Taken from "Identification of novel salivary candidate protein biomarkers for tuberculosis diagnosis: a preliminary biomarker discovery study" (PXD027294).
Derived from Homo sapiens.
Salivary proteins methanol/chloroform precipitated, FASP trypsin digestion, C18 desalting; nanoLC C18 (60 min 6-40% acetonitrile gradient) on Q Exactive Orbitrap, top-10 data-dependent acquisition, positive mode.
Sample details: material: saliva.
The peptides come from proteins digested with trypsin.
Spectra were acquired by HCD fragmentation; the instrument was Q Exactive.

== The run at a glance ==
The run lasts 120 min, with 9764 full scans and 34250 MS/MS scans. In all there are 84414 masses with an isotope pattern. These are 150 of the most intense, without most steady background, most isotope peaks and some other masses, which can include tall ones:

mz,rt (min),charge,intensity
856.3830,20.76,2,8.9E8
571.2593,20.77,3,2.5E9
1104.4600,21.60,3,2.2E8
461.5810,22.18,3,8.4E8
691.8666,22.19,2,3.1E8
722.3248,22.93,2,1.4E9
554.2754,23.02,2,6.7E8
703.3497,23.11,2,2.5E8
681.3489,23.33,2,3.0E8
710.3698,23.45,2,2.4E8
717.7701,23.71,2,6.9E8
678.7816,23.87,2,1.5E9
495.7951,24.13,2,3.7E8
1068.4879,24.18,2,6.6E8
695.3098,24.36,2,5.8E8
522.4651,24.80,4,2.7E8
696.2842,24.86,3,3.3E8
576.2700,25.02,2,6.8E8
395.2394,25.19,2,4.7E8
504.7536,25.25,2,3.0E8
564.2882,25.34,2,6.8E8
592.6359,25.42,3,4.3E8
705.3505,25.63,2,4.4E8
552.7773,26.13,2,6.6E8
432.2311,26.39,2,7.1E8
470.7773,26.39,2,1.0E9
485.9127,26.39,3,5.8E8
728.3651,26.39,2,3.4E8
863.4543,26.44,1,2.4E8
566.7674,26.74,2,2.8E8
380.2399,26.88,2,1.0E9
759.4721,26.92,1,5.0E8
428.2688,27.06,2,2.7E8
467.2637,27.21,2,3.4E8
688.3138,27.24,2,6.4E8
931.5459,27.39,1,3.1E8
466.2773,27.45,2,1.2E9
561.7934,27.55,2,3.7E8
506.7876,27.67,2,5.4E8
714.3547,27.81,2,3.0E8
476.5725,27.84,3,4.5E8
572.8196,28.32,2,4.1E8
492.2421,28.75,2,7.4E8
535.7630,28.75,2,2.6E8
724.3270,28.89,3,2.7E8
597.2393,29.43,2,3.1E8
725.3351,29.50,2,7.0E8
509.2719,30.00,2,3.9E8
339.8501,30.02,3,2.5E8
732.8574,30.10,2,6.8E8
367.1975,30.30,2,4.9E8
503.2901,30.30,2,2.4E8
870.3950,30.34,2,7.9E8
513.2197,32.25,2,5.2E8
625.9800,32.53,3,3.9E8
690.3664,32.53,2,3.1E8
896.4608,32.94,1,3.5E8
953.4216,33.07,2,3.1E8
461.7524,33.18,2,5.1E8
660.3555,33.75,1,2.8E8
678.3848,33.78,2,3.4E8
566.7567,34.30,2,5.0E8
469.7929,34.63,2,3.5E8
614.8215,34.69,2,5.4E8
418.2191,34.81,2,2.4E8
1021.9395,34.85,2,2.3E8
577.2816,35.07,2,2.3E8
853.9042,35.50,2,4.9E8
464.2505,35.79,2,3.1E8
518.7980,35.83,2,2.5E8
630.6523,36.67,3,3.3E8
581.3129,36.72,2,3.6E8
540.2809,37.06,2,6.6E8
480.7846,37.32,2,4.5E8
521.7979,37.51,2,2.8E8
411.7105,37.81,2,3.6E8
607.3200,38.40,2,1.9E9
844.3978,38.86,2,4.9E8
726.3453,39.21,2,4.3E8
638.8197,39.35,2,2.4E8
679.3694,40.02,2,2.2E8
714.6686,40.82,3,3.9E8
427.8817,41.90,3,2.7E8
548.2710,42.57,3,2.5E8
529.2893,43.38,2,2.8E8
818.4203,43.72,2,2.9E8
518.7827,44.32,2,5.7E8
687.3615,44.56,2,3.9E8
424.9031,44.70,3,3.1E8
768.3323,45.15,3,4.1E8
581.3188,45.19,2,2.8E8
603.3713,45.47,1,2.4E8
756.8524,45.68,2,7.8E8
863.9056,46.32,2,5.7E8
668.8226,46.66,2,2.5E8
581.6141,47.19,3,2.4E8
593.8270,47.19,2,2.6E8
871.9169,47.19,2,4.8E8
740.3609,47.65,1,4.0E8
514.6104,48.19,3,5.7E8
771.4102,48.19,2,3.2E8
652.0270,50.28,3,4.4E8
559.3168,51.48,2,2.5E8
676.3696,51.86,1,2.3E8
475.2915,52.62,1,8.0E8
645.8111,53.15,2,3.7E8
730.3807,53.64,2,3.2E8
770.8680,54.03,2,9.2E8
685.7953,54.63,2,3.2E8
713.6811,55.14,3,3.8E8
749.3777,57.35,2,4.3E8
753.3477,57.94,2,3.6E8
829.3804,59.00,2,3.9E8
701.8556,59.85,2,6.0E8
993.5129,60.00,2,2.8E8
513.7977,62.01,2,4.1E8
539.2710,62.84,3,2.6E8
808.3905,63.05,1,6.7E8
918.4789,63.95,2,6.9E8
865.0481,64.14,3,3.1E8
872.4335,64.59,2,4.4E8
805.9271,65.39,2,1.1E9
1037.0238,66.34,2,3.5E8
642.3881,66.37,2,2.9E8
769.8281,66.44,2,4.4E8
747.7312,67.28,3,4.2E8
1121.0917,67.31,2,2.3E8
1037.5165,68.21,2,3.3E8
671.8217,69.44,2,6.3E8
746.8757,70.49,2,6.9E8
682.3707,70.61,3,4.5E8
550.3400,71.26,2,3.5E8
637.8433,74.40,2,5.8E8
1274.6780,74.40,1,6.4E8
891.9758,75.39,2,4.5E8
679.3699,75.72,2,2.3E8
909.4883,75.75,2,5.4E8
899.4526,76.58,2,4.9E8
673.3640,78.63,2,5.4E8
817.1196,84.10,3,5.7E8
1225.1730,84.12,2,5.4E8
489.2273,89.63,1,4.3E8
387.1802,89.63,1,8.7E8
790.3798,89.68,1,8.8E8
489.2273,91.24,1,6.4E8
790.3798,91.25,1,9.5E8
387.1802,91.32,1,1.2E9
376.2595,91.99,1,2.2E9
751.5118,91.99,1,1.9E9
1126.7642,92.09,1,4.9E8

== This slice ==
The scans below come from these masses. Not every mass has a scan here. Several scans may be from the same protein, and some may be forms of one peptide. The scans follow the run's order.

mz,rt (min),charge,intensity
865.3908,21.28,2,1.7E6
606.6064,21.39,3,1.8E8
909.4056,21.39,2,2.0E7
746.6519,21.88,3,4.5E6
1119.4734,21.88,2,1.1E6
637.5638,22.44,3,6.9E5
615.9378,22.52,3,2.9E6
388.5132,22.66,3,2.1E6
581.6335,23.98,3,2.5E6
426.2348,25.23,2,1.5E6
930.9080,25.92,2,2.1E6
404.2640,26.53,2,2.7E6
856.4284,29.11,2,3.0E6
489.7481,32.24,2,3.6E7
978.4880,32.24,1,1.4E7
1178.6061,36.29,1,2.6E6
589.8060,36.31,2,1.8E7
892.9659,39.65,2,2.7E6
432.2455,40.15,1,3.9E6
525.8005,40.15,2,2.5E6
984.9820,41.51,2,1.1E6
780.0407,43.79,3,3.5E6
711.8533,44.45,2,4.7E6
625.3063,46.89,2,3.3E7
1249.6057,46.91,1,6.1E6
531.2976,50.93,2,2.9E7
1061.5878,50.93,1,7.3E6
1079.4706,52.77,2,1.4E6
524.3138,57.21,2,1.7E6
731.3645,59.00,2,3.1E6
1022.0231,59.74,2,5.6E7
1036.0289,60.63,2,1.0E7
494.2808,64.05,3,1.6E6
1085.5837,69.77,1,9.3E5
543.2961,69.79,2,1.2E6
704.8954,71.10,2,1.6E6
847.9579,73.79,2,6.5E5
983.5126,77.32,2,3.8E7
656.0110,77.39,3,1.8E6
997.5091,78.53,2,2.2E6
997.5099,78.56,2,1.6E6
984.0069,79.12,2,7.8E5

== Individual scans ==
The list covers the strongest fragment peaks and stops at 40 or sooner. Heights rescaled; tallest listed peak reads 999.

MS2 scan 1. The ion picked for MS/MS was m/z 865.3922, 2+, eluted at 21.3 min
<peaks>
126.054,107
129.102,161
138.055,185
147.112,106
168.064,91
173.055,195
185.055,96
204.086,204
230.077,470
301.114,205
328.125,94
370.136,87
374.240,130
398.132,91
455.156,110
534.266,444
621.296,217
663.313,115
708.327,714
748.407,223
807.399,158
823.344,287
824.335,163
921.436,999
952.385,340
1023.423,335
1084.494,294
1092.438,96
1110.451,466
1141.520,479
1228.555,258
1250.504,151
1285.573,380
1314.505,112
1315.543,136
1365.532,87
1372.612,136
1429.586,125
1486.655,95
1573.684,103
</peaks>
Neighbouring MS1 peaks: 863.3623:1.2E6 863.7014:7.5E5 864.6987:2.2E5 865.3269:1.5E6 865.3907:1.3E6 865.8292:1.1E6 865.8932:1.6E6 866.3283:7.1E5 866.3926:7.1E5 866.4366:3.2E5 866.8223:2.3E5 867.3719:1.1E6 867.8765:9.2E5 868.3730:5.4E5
Identified fragments: 129.102 is a2; 534.266 is y6; 621.296 is y7; 708.327 is y8; 807.399 is y9; 921.436 is y11; 1084.494 is y12; 1141.520 is y13; 1228.555 is y14; 1285.573 is y15; 1372.612 is y16; 1486.655 is y18; 1573.684 is y19
Assignment: GVSGGSGSGYGGVSSGSTGGR (99%)

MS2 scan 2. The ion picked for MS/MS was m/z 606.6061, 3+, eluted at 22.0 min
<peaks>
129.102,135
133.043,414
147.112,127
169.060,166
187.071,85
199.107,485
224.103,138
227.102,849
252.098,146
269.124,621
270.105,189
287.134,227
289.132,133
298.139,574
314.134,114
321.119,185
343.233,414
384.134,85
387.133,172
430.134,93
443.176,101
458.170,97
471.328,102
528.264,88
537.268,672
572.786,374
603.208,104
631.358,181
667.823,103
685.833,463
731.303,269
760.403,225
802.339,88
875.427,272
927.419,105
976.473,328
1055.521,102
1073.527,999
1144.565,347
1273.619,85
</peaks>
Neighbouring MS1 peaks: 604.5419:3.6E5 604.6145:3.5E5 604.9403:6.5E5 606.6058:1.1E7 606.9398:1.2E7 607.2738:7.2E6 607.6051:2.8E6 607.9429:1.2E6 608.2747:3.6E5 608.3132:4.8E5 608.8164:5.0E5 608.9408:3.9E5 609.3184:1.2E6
Identified fragments: 129.102 is y1-H2O; 133.043 is immonium C(cam); 147.112 is y1; 169.060 is b2-H2O; 187.071 is b2; 199.107 is PT internal; 227.102 is PE internal; 270.105 is b3-H2O; 289.132 is C(+57.02)K internal; 298.139 is PEA internal; 314.134 is PTD internal; 343.233 is y3; 387.133 is C(+57.02)PE internal; 430.134 is b4-H2O; 443.176 is PTDE internal; 458.170 is C(+57.02)PEA internal; 471.328 is y4; 528.264 is y9-H2O²⁺; 537.268 is y9²⁺; 572.786 is y10²⁺; 603.208 is PTDEC(+57.02) internal; 631.358 is y5; 685.833 is y12²⁺; 731.303 is PTDEC(+57.02)K internal; 760.403 is y6; 875.427 is y7; 976.473 is y8; 1055.521 is y9-H2O; 1073.527 is y9; 1144.565 is y10
Assignment: EGTC(+57.02)PEAPTDEC(+57.02)KPVK (99%)

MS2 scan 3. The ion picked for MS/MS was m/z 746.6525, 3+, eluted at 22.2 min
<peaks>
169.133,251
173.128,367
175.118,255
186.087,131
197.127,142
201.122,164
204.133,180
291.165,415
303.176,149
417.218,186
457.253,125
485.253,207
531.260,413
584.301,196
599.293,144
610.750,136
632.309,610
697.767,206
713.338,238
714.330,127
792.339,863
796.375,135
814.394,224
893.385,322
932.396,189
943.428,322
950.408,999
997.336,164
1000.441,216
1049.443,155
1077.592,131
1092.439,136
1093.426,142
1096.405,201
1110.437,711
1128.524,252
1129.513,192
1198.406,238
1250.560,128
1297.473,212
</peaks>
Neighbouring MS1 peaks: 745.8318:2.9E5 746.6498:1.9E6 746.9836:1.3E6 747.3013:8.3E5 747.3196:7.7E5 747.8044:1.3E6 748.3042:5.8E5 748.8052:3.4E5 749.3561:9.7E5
Identified fragments: 173.128 is a2; 175.118 is y1; 186.087 is GQ internal; 201.122 is b2; 303.176 is y2; 417.218 is y3; 457.253 is a4; 485.253 is b4; 531.260 is y4; 599.293 is b5; 610.750 is y10-H2O²⁺; 632.309 is y5; 713.338 is b6; 792.339 is y6; 796.375 is b7-H2O; 814.394 is b7; 893.385 is y7; 932.396 is y8-H2O; 943.428 is b8; 950.408 is y8; 1000.441 is b9; 1092.439 is y9-H2O; 1093.426 is y9-NH3; 1110.437 is y9
Assignment: SLFHNNTEGQC(+57.02)GTC(+57.02)TNNQR (99%)

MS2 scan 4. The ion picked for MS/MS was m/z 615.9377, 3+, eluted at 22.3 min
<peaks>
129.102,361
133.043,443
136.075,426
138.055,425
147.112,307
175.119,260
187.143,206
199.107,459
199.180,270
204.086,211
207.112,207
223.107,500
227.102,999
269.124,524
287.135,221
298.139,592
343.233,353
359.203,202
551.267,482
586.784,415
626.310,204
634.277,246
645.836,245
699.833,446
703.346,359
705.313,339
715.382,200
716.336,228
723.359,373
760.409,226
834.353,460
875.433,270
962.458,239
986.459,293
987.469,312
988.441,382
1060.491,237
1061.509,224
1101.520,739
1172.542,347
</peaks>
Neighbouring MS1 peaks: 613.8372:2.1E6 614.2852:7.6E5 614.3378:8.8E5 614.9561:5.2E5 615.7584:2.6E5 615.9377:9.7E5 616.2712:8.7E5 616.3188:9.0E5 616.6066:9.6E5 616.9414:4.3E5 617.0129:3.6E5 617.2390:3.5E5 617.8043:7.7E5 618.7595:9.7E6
Identified fragments: 129.102 is y1-H2O; 133.043 is immonium C(cam); 147.112 is y1; 298.139 is PEA internal; 343.233 is y3; 551.267 is y9²⁺; 586.784 is y10²⁺; 699.833 is y12²⁺; 760.409 is y6; 875.433 is y7; 986.459 is y8-H2O; 987.469 is y8-H2O+i; 1101.520 is y9; 1172.542 is y10
Assignment: EGTC(+57.02)PEAPT(+27.99)DEC(+57.02)KPVK (40%)

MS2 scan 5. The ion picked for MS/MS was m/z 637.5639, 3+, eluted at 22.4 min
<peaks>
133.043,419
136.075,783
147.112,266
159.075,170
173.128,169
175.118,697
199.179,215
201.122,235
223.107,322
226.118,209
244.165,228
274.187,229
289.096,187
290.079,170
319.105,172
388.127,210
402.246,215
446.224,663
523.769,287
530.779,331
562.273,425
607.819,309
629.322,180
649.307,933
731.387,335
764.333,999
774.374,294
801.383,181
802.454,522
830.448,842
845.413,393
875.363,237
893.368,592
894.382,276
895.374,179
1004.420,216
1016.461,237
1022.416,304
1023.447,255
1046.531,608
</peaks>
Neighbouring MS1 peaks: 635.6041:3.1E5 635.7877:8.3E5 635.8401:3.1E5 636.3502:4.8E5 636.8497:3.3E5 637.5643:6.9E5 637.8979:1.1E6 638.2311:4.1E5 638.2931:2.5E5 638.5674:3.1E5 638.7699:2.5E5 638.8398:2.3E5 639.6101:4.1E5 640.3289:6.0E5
Identified fragments: 133.043 is immonium C(cam); 136.075 is immonium Y; 159.075 is b2; 175.118 is y1; 274.187 is y2; 289.096 is C(+57.02)Q internal; 290.079 is C(+57.02)E internal; 319.105 is b3; 402.246 is y3; 562.273 is y4; 649.307 is y5; 764.333 is y6; 875.363 is y7-H2O; 893.368 is y7; 1022.416 is y8
Assignment: TGC(+57.02)C(+57.02)YSC(+57.02)EEDSC(+57.02)QVR (99%)

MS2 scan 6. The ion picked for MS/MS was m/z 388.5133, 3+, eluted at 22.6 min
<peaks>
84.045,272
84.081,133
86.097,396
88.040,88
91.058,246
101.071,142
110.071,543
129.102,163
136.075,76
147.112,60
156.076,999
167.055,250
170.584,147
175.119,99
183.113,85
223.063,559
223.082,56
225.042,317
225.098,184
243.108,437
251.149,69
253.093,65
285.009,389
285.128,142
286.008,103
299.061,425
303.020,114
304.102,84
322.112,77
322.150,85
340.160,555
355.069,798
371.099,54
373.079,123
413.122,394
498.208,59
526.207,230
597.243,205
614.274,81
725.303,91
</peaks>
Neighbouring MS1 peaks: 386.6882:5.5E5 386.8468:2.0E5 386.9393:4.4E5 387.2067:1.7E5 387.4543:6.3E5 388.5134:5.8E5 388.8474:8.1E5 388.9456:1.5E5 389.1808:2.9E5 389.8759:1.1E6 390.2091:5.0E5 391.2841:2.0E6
Identified fragments: 84.045 is immonium Q-NH3; 86.097 is immonium L/I; 88.040 is a1; 101.071 is immonium Q; 110.071 is immonium H; 156.076 is y1; 170.584 is y3²⁺; 225.098 is y2-H2O; 243.108 is y2; 251.149 is HL internal; 322.150 is y3-H2O; 340.160 is y3; 413.122 is b3; 498.208 is a4; 526.207 is b4; 597.243 is b5; 725.303 is b6
Assignment: DC(+57.02)HLAQVPSH (99%)

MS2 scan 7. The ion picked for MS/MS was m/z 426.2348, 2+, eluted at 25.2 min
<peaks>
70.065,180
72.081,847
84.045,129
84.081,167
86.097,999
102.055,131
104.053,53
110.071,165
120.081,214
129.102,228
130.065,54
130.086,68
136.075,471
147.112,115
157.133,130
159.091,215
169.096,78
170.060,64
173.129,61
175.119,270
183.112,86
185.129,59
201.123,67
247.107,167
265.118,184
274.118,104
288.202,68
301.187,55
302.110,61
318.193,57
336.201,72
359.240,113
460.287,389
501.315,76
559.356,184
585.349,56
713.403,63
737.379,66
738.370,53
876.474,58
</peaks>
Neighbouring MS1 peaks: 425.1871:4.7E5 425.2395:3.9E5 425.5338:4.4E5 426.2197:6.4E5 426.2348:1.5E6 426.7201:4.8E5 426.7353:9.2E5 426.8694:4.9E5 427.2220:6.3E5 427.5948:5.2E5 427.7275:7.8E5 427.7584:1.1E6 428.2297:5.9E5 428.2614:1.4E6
Identified fragments: 72.081 is immonium V; 84.045 is immonium E-H2O; 86.097 is immonium L/I; 102.055 is a1; 136.075 is immonium Y; 157.133 is AI-CO internal; 173.129 is VT-CO internal; 175.119 is y1; 183.112 is VT-H2O internal; 185.129 is AI internal; 201.123 is VT internal; 265.118 is a2; 288.202 is y2; 359.240 is y3; 460.287 is y4; 559.356 is y5
Assignment: EYVTAIR (98%)

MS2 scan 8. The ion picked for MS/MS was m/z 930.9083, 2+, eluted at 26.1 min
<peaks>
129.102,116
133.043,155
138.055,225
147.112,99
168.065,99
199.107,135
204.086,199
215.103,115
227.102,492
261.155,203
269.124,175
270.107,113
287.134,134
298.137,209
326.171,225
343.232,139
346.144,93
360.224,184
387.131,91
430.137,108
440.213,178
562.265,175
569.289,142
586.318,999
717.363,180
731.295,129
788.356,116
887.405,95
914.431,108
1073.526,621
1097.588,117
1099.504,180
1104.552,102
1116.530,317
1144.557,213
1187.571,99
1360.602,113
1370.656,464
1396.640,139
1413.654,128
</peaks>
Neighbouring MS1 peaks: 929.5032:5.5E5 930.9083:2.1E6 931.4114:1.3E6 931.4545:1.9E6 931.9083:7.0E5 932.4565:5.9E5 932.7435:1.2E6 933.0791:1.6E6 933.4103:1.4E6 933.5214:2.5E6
Identified fragments: 129.102 is y1-H2O; 133.043 is immonium C(cam); 147.112 is y1; 270.107 is b3-H2O; 343.232 is y3; 430.137 is b4-H2O; 1099.504 is y9-NH3; 1116.530 is y9; 1187.571 is y10; 1396.640 is y12-NH3; 1413.654 is y12
Assignment: EGTC(+57.02)PEAPTDEC(+57.02)K(+43.01)PVK (30%)

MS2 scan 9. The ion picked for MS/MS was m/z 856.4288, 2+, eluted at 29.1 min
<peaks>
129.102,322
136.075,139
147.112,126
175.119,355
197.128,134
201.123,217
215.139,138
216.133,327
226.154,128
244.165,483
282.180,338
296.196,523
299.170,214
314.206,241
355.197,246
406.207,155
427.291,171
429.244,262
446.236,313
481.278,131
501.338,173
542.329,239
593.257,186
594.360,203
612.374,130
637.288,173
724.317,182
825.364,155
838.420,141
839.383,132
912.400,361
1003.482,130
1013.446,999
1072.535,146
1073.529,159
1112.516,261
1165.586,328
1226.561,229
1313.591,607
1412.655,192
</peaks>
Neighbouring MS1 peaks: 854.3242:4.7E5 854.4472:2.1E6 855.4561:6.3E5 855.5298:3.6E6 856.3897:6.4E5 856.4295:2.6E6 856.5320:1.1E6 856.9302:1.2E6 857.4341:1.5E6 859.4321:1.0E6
Identified fragments: 175.119 is y1; 201.123 is b2; 282.180 is b3-H2O; 406.207 is y4; 637.288 is y7; 724.317 is y8; 825.364 is y9; 912.400 is y10; 1013.446 is y11; 1112.516 is y12; 1226.561 is y13; 1313.591 is y14; 1412.655 is y15
Assignment: ISVVSNVTSTSGSSGSSR (99%)

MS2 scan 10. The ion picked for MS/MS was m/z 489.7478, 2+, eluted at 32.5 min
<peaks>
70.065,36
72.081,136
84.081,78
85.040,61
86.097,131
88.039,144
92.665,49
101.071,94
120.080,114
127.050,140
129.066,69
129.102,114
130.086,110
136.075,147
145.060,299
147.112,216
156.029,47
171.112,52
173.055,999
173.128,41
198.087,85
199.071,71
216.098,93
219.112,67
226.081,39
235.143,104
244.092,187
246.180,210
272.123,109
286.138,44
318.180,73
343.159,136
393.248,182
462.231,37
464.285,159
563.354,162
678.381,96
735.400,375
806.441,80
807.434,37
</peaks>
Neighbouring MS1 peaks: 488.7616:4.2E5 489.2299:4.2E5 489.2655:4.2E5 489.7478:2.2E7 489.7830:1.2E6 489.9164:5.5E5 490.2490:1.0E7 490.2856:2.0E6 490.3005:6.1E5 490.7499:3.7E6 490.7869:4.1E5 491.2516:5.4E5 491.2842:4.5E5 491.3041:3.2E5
Identified fragments: 72.081 is immonium V; 84.081 is immonium K-NH3; 88.039 is a1; 101.071 is GA-CO internal; 120.080 is immonium F; 129.066 is GA internal; 129.102 is y1-H2O; 130.086 is y1-NH3; 145.060 is a2; 147.112 is y1; 171.112 is VA internal; 173.055 is b2; 216.098 is a3; 219.112 is AF internal; 226.081 is b3-H2O; 244.092 is b3; 246.180 is y2; 272.123 is GDV internal; 286.138 is DVA internal; 318.180 is VAF internal; 343.159 is AGDV internal; 393.248 is y3; 464.285 is y4; 563.354 is y5; 678.381 is y6; 735.400 is y7; 806.441 is y8
Assignment: DGAGDVAFVK (99%)

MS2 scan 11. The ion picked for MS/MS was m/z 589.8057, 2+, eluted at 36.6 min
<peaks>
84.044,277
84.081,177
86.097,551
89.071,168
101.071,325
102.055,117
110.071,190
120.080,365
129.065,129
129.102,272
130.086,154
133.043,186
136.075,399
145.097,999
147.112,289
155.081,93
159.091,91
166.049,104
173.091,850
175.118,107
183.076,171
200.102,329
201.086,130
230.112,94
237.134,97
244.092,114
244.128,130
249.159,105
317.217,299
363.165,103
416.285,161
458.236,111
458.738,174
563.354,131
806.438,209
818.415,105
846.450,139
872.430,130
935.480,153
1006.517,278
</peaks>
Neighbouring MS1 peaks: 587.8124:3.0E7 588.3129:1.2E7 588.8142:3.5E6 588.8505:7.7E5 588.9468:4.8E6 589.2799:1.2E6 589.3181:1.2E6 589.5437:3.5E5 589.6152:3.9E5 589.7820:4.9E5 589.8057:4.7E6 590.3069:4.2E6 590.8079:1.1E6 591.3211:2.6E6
Identified fragments: 84.044 is immonium E-H2O; 84.081 is immonium K-NH3; 86.097 is immonium L/I; 102.055 is immonium E; 120.080 is immonium F; 129.102 is y1-H2O; 130.086 is y1-NH3; 145.097 is a2; 147.112 is y1; 155.081 is b2-H2O; 173.091 is b2; 183.076 is AE-H2O internal; 201.086 is AE internal; 244.092 is EN internal; 244.128 is b3; 317.217 is y3; 416.285 is y4; 563.354 is y5; 806.438 is y7; 935.480 is y8; 1006.517 is y9
Assignment: TAAENEFVGLK (99%)

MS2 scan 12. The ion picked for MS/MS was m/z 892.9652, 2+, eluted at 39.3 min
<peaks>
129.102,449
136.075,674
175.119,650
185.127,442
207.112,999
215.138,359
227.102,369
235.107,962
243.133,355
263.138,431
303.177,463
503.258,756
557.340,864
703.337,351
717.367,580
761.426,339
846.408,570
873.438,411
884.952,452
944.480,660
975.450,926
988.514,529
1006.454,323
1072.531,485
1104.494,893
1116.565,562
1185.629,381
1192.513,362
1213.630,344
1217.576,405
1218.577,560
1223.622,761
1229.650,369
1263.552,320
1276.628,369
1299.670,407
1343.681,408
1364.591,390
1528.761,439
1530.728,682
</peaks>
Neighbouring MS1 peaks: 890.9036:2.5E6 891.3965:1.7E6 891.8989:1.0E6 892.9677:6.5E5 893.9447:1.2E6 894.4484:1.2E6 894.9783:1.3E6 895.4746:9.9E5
Identified fragments: 175.119 is y1; 303.177 is y2; 503.258 is y4; 703.337 is y6; 988.514 is y9; 1116.565 is y10; 1229.650 is y11; 1343.681 is y12; 1528.761 is y14
Assignment: KQNANLQTAIAEAEQR (99%)

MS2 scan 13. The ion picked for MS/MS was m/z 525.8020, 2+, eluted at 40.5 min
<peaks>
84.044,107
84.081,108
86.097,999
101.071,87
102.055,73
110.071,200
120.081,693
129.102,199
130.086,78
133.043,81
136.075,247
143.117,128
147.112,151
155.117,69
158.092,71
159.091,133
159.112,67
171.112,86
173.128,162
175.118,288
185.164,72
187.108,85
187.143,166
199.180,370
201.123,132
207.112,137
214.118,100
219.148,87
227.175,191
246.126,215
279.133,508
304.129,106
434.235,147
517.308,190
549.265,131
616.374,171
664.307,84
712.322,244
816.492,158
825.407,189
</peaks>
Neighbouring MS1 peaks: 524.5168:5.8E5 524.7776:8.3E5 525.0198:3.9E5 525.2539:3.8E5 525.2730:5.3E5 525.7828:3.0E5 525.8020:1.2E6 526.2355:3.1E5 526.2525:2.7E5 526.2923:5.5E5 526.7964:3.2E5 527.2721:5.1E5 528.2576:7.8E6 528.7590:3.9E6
Identified fragments: 86.097 is immonium L/I; 120.081 is immonium F; 158.092 is y1-NH3; 175.118 is y1; 207.112 is a2; 304.129 is b3-H2O; 517.308 is y5; 616.374 is y6; 816.492 is y8
Assignment: FSSLVAATVR (90%)

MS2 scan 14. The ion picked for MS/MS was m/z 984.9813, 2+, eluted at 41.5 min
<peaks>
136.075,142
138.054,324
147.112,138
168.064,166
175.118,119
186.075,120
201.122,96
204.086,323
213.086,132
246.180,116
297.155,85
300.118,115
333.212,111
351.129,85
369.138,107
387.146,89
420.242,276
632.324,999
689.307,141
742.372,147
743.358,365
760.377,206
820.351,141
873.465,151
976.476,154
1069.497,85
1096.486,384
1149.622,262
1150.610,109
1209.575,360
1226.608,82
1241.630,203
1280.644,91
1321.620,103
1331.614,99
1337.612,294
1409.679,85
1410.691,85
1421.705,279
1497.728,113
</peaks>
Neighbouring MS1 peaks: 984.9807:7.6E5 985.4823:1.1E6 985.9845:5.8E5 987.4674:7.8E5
Identified fragments: 136.075 is immonium Y; 147.112 is y1; 213.086 is PD internal; 246.180 is y2; 300.118 is PDS internal; 333.212 is y3; 387.146 is PDSS internal; 420.242 is y4; 632.324 is y6; 689.307 is b7; 742.372 is y7-H2O; 743.358 is y7-NH3; 760.377 is y7; 820.351 is b8; 873.465 is y8; 976.476 is parent-NH3²⁺; 1096.486 is b10; 1149.622 is y10; 1209.575 is b11; 1280.644 is y11; 1337.612 is b12; 1409.679 is y12; 1410.691 is y12+i
Assignment: KGGETSEMYLIQPDSSVK (99%)

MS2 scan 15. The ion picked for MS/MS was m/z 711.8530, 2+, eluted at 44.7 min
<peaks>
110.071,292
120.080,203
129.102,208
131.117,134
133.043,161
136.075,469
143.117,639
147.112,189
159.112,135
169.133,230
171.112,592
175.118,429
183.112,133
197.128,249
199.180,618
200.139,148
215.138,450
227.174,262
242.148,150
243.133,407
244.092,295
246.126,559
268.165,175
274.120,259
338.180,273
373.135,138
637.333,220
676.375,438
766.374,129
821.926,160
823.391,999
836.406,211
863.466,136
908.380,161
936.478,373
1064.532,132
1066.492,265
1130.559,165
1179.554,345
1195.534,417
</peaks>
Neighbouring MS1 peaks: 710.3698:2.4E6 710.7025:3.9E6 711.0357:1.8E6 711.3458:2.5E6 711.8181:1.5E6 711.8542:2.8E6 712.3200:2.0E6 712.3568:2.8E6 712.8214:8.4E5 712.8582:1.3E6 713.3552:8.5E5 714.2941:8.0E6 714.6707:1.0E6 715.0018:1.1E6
Identified fragments: 120.080 is immonium F; 129.102 is y1-H2O; 133.043 is a1; 147.112 is y1; 246.126 is a2; 274.120 is b2; 863.466 is y9
Assignment: C(+57.02)LK(+43.01)DGAGDVAFVK (35%)

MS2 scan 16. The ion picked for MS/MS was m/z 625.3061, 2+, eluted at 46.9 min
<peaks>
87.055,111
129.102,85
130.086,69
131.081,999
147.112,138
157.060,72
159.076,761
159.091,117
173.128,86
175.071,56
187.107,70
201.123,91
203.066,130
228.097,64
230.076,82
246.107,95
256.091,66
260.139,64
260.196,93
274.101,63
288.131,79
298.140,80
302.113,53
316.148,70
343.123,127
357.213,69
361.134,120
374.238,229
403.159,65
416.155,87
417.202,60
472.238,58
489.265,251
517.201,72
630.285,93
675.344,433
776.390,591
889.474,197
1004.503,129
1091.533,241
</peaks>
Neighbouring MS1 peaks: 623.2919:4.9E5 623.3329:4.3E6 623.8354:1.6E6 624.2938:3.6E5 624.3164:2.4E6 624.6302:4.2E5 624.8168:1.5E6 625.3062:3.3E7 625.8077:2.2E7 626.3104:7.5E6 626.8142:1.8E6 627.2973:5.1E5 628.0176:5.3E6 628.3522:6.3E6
Identified fragments: 87.055 is immonium N; 129.102 is y1-H2O; 130.086 is y1-NH3; 131.081 is a2; 147.112 is y1; 159.076 is b2; 159.091 is immonium W; 175.071 is SD-CO internal; 203.066 is SD internal; 228.097 is b3-H2O; 230.076 is DN internal; 246.107 is b3; 256.091 is ASD-H2O internal; 260.139 is TW-CO internal; 260.196 is y2; 274.101 is ASD internal; 288.131 is TW internal; 298.140 is SDL-H2O internal; 302.113 is WD internal; 316.148 is SDL internal; 343.123 is b4-H2O; 357.213 is y3-NH3; 361.134 is b4; 374.238 is y3; 403.159 is TWD internal; 416.155 is WDN internal; 472.238 is y4-NH3; 489.265 is y4; 517.201 is TWDN internal; 675.344 is y5; 776.390 is y6; 889.474 is y7; 1004.503 is y8; 1091.533 is y9
Assignment: SASDLTWDNLK (99%)

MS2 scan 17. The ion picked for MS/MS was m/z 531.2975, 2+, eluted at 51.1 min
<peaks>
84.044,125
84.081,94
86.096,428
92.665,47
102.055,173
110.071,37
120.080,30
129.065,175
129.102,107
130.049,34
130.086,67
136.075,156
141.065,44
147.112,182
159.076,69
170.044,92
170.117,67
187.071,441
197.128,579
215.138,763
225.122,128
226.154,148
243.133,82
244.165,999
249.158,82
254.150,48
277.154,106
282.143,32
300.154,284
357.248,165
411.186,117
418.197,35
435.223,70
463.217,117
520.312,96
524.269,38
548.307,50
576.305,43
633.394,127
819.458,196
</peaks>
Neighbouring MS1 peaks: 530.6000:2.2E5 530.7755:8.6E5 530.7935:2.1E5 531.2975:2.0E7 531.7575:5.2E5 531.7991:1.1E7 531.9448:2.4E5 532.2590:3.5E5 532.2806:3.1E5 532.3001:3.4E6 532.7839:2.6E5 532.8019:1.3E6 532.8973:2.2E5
Identified fragments: 84.044 is immonium E-H2O; 84.081 is immonium K-NH3; 86.096 is immonium L/I; 102.055 is a1; 129.102 is y1-H2O; 130.086 is y1-NH3; 136.075 is immonium Y; 147.112 is y1; 159.076 is GE-CO internal; 187.071 is GE internal; 215.138 is a2; 225.122 is b2-H2O; 226.154 is y2-H2O; 243.133 is b2; 244.165 is y2; 249.158 is LY-CO internal; 277.154 is LY internal; 282.143 is b3-H2O; 300.154 is b3; 357.248 is y3; 411.186 is b4-H2O; 463.217 is GELY internal; 520.312 is y4; 524.269 is b5-H2O; 633.394 is y5; 819.458 is y7
Assignment: EIGELYLPK (99%)

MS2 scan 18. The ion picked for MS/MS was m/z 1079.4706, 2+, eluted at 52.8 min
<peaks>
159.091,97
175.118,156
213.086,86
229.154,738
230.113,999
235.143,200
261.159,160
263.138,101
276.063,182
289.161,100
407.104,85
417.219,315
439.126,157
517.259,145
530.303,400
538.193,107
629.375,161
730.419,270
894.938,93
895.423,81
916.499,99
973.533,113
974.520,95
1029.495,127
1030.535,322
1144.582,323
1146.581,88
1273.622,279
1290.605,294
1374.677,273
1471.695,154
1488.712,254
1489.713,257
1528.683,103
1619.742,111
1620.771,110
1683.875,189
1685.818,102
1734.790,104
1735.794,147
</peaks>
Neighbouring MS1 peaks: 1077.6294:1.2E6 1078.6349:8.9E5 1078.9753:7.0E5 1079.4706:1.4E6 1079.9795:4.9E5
Identified fragments: 159.091 is immonium W; 175.118 is y1; 235.143 is a2; 263.138 is b2; 276.063 is C(+57.02)D internal; 289.161 is y2; 407.104 is C(+57.02)DM internal; 417.219 is y3; 439.126 is YC(+57.02)D internal; 530.303 is y4; 538.193 is b4; 629.375 is y5; 730.419 is y6; 916.499 is y7; 1030.535 is y9; 1144.582 is y10; 1273.622 is y11; 1374.677 is y12; 1471.695 is y13-NH3; 1488.712 is y13; 1489.713 is y13+i; 1619.742 is y14; 1734.790 is y15; 1735.794 is y15+i
Assignment: VYC(+57.02)DMNTENGGWTVIQNR picked at isotope +1 (65%); alternatively VYC(+57.02)DMN(+0.98)TENGGWTVIQNR (20%)
The extra dalton could be deamidation or an isotope peak.

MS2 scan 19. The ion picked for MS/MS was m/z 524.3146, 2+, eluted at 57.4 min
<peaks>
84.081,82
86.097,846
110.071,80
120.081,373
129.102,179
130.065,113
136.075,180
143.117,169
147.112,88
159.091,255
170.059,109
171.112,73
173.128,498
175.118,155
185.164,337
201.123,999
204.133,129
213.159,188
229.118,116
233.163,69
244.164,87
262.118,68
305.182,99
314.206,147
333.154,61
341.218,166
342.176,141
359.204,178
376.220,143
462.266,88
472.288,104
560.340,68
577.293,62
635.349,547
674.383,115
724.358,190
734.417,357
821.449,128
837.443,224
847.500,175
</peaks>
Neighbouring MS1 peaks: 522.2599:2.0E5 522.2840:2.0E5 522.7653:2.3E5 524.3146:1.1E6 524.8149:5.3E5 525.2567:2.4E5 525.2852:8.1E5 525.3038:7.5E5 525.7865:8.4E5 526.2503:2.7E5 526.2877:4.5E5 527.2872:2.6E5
Identified fragments: 86.097 is immonium L/I; 136.075 is immonium Y; 173.128 is a2; 175.118 is y1; 185.164 is LV-CO internal; 201.123 is b2; 213.159 is LV internal; 314.206 is b3; 342.176 is y3-NH3; 359.204 is y3; 376.220 is LVY internal; 472.288 is y4; 635.349 is y5; 734.417 is y6; 847.500 is y7
Assignment: SLLVYIPSR (99%)

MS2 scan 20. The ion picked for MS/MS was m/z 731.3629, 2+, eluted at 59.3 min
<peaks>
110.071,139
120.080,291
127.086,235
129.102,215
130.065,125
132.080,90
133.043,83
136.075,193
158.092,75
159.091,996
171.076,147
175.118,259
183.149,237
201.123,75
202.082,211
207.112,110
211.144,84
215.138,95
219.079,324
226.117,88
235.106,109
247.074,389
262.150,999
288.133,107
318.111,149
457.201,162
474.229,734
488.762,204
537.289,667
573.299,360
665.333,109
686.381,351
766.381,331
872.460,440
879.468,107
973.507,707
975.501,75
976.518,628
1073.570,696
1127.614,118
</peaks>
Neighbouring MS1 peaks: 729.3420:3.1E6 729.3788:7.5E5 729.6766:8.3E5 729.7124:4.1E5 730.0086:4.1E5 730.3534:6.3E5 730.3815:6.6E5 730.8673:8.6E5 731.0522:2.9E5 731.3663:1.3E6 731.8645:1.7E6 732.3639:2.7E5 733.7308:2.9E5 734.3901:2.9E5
Identified fragments: 158.092 is y1-NH3; 159.091 is immonium W; 175.118 is y1; 219.079 is a2; 247.074 is b2; 262.150 is y2; 288.133 is TW internal; 318.111 is b3; 457.201 is y4-NH3; 474.229 is y4; 573.299 is y5; 665.333 is y11-NH3²⁺; 686.381 is y6; 872.460 is y7; 973.507 is y8
Assignment: DMAK(+43.01)TWLVPDSR (90%)

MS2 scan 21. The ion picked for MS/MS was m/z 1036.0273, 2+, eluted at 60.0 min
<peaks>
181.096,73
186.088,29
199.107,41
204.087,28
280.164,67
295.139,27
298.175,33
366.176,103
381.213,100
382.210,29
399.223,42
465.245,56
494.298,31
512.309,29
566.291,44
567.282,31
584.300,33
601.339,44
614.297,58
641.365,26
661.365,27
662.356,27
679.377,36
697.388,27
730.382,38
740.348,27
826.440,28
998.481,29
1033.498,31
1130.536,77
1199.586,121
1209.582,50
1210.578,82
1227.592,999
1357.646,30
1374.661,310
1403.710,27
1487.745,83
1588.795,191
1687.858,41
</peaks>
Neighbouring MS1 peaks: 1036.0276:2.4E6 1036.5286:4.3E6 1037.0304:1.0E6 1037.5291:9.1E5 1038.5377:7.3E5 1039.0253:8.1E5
Identified fragments: none
Assignment: unknown

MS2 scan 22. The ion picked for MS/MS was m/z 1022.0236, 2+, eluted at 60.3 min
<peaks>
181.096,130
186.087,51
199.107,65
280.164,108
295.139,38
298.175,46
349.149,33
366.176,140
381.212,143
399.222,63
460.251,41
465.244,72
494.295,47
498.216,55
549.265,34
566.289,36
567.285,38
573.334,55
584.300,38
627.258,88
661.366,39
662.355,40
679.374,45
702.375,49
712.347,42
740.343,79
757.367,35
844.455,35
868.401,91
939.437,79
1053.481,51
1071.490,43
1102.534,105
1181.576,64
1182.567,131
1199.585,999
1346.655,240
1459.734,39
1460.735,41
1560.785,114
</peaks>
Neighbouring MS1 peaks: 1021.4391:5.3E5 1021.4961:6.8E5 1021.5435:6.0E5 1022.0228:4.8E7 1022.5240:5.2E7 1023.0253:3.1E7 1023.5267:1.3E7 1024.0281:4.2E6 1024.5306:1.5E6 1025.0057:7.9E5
Identified fragments: 181.096 is PT-H2O internal; 186.087 is b2; 199.107 is PT internal; 280.164 is PTV-H2O internal; 298.175 is PTV internal; 366.176 is b4-H2O; 399.222 is PTVT internal; 460.251 is y4; 465.244 is b5-H2O; 498.216 is PPSSE internal; 566.289 is b6-H2O; 573.334 is y5; 584.300 is b6; 627.258 is PPSSEE internal; 679.374 is b7-H2O; 702.375 is y6; 844.455 is b8; 1102.534 is y10; 1181.576 is y11-H2O; 1182.567 is y11-NH3; 1199.585 is y11; 1346.655 is y12; 1459.734 is y13; 1460.735 is y13+i; 1560.785 is y14
Assignment: ANPTVTLFPPSSEELQANK (99%)

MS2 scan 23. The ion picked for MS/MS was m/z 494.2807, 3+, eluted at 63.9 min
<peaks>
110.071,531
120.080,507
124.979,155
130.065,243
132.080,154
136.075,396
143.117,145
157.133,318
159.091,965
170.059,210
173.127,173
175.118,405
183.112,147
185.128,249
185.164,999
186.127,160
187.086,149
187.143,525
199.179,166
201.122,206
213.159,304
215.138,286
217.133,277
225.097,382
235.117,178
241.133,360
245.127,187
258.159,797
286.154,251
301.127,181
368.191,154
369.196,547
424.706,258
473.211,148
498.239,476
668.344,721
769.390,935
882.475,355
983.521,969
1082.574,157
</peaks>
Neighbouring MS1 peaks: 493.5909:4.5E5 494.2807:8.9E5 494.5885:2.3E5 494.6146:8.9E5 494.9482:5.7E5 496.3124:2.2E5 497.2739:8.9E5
Identified fragments: 110.071 is immonium H; 159.091 is immonium W; 173.127 is VT-CO internal; 175.118 is y1; 183.112 is VT-H2O internal; 185.164 is a2; 187.143 is TL-CO internal; 201.122 is VT internal; 213.159 is b2; 215.138 is TL internal; 258.159 is WV-CO internal; 286.154 is WV internal; 369.196 is y3; 498.239 is y4; 668.344 is y6; 769.390 is y7; 882.475 is y8; 983.521 is y9
Assignment: VLWVTLTGIEGHR (99%)

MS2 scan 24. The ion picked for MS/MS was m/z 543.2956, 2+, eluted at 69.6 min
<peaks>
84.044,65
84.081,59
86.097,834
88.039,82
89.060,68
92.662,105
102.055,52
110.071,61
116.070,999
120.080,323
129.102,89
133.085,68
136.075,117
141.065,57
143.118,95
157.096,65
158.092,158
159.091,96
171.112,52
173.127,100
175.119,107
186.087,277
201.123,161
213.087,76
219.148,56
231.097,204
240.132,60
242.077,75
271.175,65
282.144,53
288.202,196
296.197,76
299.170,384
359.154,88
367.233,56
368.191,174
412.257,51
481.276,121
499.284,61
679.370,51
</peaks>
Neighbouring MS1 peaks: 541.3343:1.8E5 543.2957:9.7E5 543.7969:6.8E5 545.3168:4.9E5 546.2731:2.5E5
Identified fragments: 86.097 is immonium L/I; 88.039 is immonium D; 116.070 is y1; 129.102 is VG-CO internal; 157.096 is VG internal; 158.092 is a2; 173.127 is LS-CO internal; 186.087 is b2; 201.123 is LS internal; 213.087 is y2-H2O; 231.097 is y2; 271.175 is a3; 282.144 is b3-NH3; 299.170 is b3; 359.154 is VGSD internal; 412.257 is b4; 481.276 is b5-H2O; 499.284 is b5
Assignment: NALLSLVGSDP (99%)

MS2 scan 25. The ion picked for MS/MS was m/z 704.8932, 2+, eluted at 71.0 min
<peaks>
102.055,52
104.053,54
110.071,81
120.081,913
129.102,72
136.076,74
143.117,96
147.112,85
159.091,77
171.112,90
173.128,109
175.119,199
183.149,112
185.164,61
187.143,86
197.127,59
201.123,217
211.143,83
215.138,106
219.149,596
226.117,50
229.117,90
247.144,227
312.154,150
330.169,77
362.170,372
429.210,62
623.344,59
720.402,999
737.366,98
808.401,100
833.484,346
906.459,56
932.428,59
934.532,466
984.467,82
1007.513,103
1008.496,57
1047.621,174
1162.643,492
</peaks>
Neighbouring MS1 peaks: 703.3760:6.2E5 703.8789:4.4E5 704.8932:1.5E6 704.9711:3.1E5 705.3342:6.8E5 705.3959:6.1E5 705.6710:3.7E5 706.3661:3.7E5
Identified fragments: 104.053 is immonium M; 120.081 is immonium F; 175.119 is y1; 1008.496 is b8
Assignment: KQSDVM(+15.99)RFLLR (20%); alternatively FVMRVGTGGIVGSK picked at isotope +1 (10%)
More than one sequence is compatible with the scan.

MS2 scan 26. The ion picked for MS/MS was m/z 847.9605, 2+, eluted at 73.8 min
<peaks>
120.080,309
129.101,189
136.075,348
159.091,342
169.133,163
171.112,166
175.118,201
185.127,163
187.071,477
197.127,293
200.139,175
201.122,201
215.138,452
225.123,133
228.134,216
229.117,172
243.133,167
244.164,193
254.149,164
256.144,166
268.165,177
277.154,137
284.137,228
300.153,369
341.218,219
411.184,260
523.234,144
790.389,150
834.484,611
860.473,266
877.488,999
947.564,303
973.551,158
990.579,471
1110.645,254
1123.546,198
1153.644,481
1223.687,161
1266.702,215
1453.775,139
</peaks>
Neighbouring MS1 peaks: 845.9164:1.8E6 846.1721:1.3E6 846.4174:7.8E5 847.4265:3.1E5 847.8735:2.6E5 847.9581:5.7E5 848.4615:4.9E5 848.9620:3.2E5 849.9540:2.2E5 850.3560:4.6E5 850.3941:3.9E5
Compared with scan 17, the neutral mass is about 633.33 Da heavier. Shared peaks include scan 17's b2 and b3. Shifted by that mass: scan 17's y2 to 877.488 (y7 here), y3 to 990.579 (y8 here), y4 to 1153.644 (y9 here), y5 to 1266.702 (y10 here).
Identified fragments: 120.080 is immonium F; 136.075 is immonium Y; 171.112 is IG internal; 175.118 is y1; 187.071 is GE internal; 201.122 is SI internal; 215.138 is a2; 225.123 is b2-H2O; 243.133 is b2; 277.154 is LY internal; 300.153 is b3; 411.184 is b4-H2O; 860.473 is y7-NH3; 877.488 is y7; 973.551 is y8-NH3; 990.579 is y8; 1153.644 is y9; 1266.702 is y10
Assignment: EIGELYLPK(+43.01)FSISR (85%)

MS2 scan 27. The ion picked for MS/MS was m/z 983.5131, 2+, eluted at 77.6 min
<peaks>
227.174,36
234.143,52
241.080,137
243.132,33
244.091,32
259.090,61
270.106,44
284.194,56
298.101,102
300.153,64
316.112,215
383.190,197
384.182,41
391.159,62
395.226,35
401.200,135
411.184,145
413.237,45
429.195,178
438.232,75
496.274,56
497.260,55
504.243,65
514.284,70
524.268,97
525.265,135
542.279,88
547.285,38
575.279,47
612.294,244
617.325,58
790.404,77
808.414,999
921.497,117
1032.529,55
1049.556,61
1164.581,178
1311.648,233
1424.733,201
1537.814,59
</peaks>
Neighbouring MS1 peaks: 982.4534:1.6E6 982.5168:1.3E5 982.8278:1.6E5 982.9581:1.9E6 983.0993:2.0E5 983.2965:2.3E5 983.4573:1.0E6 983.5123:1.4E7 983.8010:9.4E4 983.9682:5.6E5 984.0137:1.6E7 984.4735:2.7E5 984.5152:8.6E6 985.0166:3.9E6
Identified fragments: 227.174 is LI internal; 234.143 is y2; 241.080 is b2-H2O; 244.091 is DQ internal; 259.090 is b2; 284.194 is GLI internal; 298.101 is b3-H2O; 300.153 is EGL internal; 316.112 is b3; 391.159 is FDQ internal; 401.200 is a4; 411.184 is b4-H2O; 413.237 is EGLI internal; 429.195 is b4; 438.232 is y4; 504.243 is LFDQ internal; 514.284 is a5; 524.268 is b5-H2O; 525.265 is y5; 542.279 is b5; 575.279 is PVSSGF internal; 612.294 is y6; 790.404 is y8-H2O; 808.414 is y8; 921.497 is y9; 1032.529 is y10-NH3; 1049.556 is y10; 1164.581 is y11; 1311.648 is y12; 1424.733 is y13; 1537.814 is y14
Assignment: EEGLILFDQIPVSSGFSK (99%)

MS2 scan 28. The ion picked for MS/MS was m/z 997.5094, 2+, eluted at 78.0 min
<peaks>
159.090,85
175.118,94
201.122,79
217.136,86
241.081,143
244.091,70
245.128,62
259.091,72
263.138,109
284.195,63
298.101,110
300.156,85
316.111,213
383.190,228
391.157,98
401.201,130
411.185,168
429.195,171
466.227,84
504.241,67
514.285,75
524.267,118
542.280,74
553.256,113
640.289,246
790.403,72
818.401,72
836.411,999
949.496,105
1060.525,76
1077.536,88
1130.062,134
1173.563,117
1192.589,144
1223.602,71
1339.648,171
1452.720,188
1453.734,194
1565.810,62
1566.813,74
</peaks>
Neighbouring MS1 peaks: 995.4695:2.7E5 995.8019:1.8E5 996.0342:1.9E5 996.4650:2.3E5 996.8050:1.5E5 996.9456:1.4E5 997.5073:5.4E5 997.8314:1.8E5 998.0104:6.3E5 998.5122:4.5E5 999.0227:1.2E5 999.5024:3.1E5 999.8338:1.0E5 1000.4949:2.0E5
Relative to scan 27, this peptide measures about 27.99 Da heavier. Shared peaks include that scan's b2, b3, b4 and b5. Moved by the same mass: that scan's y4 to 466.227, y5 to 553.256, y6 to 640.289, y8 to 836.411, y9 to 949.496.
Identified fragments: 241.081 is b2-H2O; 244.091 is DQ internal; 259.091 is b2; 284.195 is GLI internal; 298.101 is b3-H2O; 300.156 is EGL internal; 316.111 is b3; 391.157 is FDQ internal; 401.201 is a4; 411.185 is b4-H2O; 429.195 is b4; 466.227 is y4; 504.241 is LFDQ internal; 514.285 is a5; 524.267 is b5-H2O; 542.280 is b5; 553.256 is y5; 640.289 is y6; 818.401 is y8-H2O; 836.411 is y8; 949.496 is y9; 1060.525 is y10-NH3; 1077.536 is y10; 1192.589 is y11; 1339.648 is y12; 1452.720 is y13; 1453.734 is y13+i; 1565.810 is y14; 1566.813 is y14+i
Assignment: EEGLILFDQIPVSSGFS(+27.99)K (80%)

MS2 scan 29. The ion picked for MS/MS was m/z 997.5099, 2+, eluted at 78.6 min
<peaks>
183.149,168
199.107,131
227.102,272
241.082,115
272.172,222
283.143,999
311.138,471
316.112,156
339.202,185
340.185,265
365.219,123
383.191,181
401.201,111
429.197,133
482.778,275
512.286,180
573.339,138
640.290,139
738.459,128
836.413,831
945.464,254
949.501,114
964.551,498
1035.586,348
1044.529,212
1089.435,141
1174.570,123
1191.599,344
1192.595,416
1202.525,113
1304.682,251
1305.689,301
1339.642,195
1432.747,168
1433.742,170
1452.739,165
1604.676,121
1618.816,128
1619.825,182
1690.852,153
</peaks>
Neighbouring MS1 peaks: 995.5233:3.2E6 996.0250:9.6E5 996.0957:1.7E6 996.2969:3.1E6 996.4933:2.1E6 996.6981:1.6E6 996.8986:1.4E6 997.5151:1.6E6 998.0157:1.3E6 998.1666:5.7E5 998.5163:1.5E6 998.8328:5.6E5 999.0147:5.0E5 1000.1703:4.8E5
Identified fragments: 241.082 is b2-H2O; 316.112 is b3; 339.202 is QIP internal; 401.201 is a4; 429.197 is b4; 640.290 is y6; 836.413 is y8; 949.501 is y9; 1174.570 is y11-H2O; 1192.595 is y11; 1339.642 is y12; 1452.739 is y13
Assignment: EEGLILFDQIPVSS(+27.99)GFSK (15%); alternatively EEGLILFDQIPVS(+27.99)SGFSK (15%); alternatively EEGLILFDQIPVSSGFS(+27.99)K (15%)
Positional isomers that this scan does not fully resolve.

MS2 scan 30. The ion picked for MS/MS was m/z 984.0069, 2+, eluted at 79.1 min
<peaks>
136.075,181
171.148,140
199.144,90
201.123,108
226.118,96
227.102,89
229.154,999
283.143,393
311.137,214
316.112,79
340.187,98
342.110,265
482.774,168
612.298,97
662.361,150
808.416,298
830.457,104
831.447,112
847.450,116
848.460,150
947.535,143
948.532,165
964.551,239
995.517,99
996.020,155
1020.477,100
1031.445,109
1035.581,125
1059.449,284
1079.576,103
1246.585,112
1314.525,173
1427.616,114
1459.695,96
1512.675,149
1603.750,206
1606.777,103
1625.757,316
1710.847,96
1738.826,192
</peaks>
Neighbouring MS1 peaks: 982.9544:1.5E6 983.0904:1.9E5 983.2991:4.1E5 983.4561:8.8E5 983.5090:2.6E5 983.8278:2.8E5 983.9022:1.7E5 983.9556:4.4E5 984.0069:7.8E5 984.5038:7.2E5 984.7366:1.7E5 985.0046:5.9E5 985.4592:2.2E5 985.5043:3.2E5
Identified fragments: 316.112 is b3; 612.298 is y6; 808.416 is y8
Assignment: EEGLILFDQ(+0.98)IPVSSGFSK (20%); alternatively EEGLILFDQIPVSSGFSK picked at isotope +1 (15%)
The extra dalton could be deamidation or an isotope peak.

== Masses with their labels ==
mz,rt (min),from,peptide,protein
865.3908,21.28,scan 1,GVSGGSGSGYGGVSSGSTGGR,"KRT76 (or a close relative), a contaminant"
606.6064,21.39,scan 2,EGTC(+57.02)PEAPTDEC(+57.02)KPVK,TF
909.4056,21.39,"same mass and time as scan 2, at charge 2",EGTC(+57.02)PEAPTDEC(+57.02)KPVK,TF
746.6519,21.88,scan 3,SLFHNNTEGQC(+57.02)GTC(+57.02)TNNQR,MUC5B
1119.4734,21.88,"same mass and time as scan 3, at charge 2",SLFHNNTEGQC(+57.02)GTC(+57.02)TNNQR,MUC5B
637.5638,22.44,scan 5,TGC(+57.02)C(+57.02)YSC(+57.02)EEDSC(+57.02)QVR,MUC5B
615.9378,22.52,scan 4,EGTC(+57.02)PEAPT(+27.99)DEC(+57.02)KPVK (only a guess),"TF, if the peptide is right"
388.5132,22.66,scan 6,DC(+57.02)HLAQVPSH,TF
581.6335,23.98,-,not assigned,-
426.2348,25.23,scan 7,EYVTAIR,TF
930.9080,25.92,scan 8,EGTC(+57.02)PEAPTDEC(+57.02)K(+43.01)PVK (only a guess),"TF, if the peptide is right"
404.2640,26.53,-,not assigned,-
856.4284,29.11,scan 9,ISVVSNVTSTSGSSGSSR,"KRT76 (or a close relative), a contaminant"
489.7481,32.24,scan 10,DGAGDVAFVK,TF
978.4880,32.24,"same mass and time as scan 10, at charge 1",DGAGDVAFVK,TF
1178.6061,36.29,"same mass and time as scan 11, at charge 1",TAAENEFVGLK,"KRT76 (or a close relative), a contaminant"
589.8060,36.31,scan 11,TAAENEFVGLK,"KRT76 (or a close relative), a contaminant"
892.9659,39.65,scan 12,KQNANLQTAIAEAEQR,"KRT76 (or a close relative), a contaminant"
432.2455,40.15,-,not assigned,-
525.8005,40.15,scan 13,FSSLVAATVR,HK3
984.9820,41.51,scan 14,KGGETSEMYLIQPDSSVK,FGB
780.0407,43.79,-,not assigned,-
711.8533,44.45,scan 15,C(+57.02)LK(+43.01)DGAGDVAFVK (only a guess),"TF, if the peptide is right"
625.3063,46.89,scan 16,SASDLTWDNLK,TF
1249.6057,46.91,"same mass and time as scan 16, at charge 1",SASDLTWDNLK,TF
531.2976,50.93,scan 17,EIGELYLPK,SERPINA3
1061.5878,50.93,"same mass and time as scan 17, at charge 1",EIGELYLPK,SERPINA3
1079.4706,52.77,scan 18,VYC(+57.02)DMNTENGGWTVIQNR picked at isotope +1 (uncertain),FGB
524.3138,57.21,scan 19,SLLVYIPSR,GBE1
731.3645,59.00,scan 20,DMAK(+43.01)TWLVPDSR,MUC5B
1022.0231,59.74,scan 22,ANPTVTLFPPSSEELQANK,Immunoglobulin lambda-1 light chain (P0DOX8) (or a close relative)
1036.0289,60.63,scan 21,not assigned,-
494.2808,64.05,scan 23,VLWVTLTGIEGHR,HK3
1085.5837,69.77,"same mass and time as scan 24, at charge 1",NALLSLVGSDP,ANXA8 (or a close relative)
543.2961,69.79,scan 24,NALLSLVGSDP,ANXA8 (or a close relative)
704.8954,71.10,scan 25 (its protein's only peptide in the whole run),KQSDVM(+15.99)RFLLR (only a guess),"RPL15, if the peptide is right (rests on one peptide)"
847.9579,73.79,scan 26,EIGELYLPK(+43.01)FSISR,SERPINA3
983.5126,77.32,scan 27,EEGLILFDQIPVSSGFSK,MUC5B
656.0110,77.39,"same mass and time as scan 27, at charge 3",EEGLILFDQIPVSSGFSK,MUC5B
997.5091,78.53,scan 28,EEGLILFDQIPVSSGFS(+27.99)K (uncertain),"MUC5B, if the peptide is right"
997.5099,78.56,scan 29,EEGLILFDQIPVSS(+27.99)GFSK (only a guess),"MUC5B, if the peptide is right"
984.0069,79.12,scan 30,EEGLILFDQ(+0.98)IPVSSGFSK (only a guess),"MUC5B, if the peptide is right"

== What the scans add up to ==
- Scans 1, 9, 11 and 12: 4 peptides of Keratin, type II cytoskeletal 2 oral (KRT76, Q01546), a common contaminant. These scans cover residues 281-291, 420-435, 506-523 and 550-570 of its 638 residues.
- Scans 2, 6, 7, 10 and 16: 5 peptides of Serotransferrin (TF, P02787). These scans cover residues 216-225, 259-268, 337-343, 347-362 and 454-464 of its 698 residues. Scans 4, 8 and 15 may belong here too.
- Scans 3, 5, 20 and 27: 4 peptides of Mucin-5B (MUC5B, Q9HC84). These scans cover residues 5156-5173, 5211-5229, 5245-5256 and 5647-5661 of its 5762 residues. Scans 28, 29 and 30 may belong here too.
- Scans 13 and 23: 2 peptides of Hexokinase-3 (HK3, P52790). These scans cover residues 105-117 and 877-886 of its 923 residues.
- Scans 14 and 18: 2 peptides of Fibrinogen beta chain (FGB, P02675). These scans cover residues 247-264 and 268-285 of its 491 residues.
- Scans 17 and 26: 2 peptides of Alpha-1-antichymotrypsin (SERPINA3, P01011). These scans cover residues 307-320 of its 423 residues.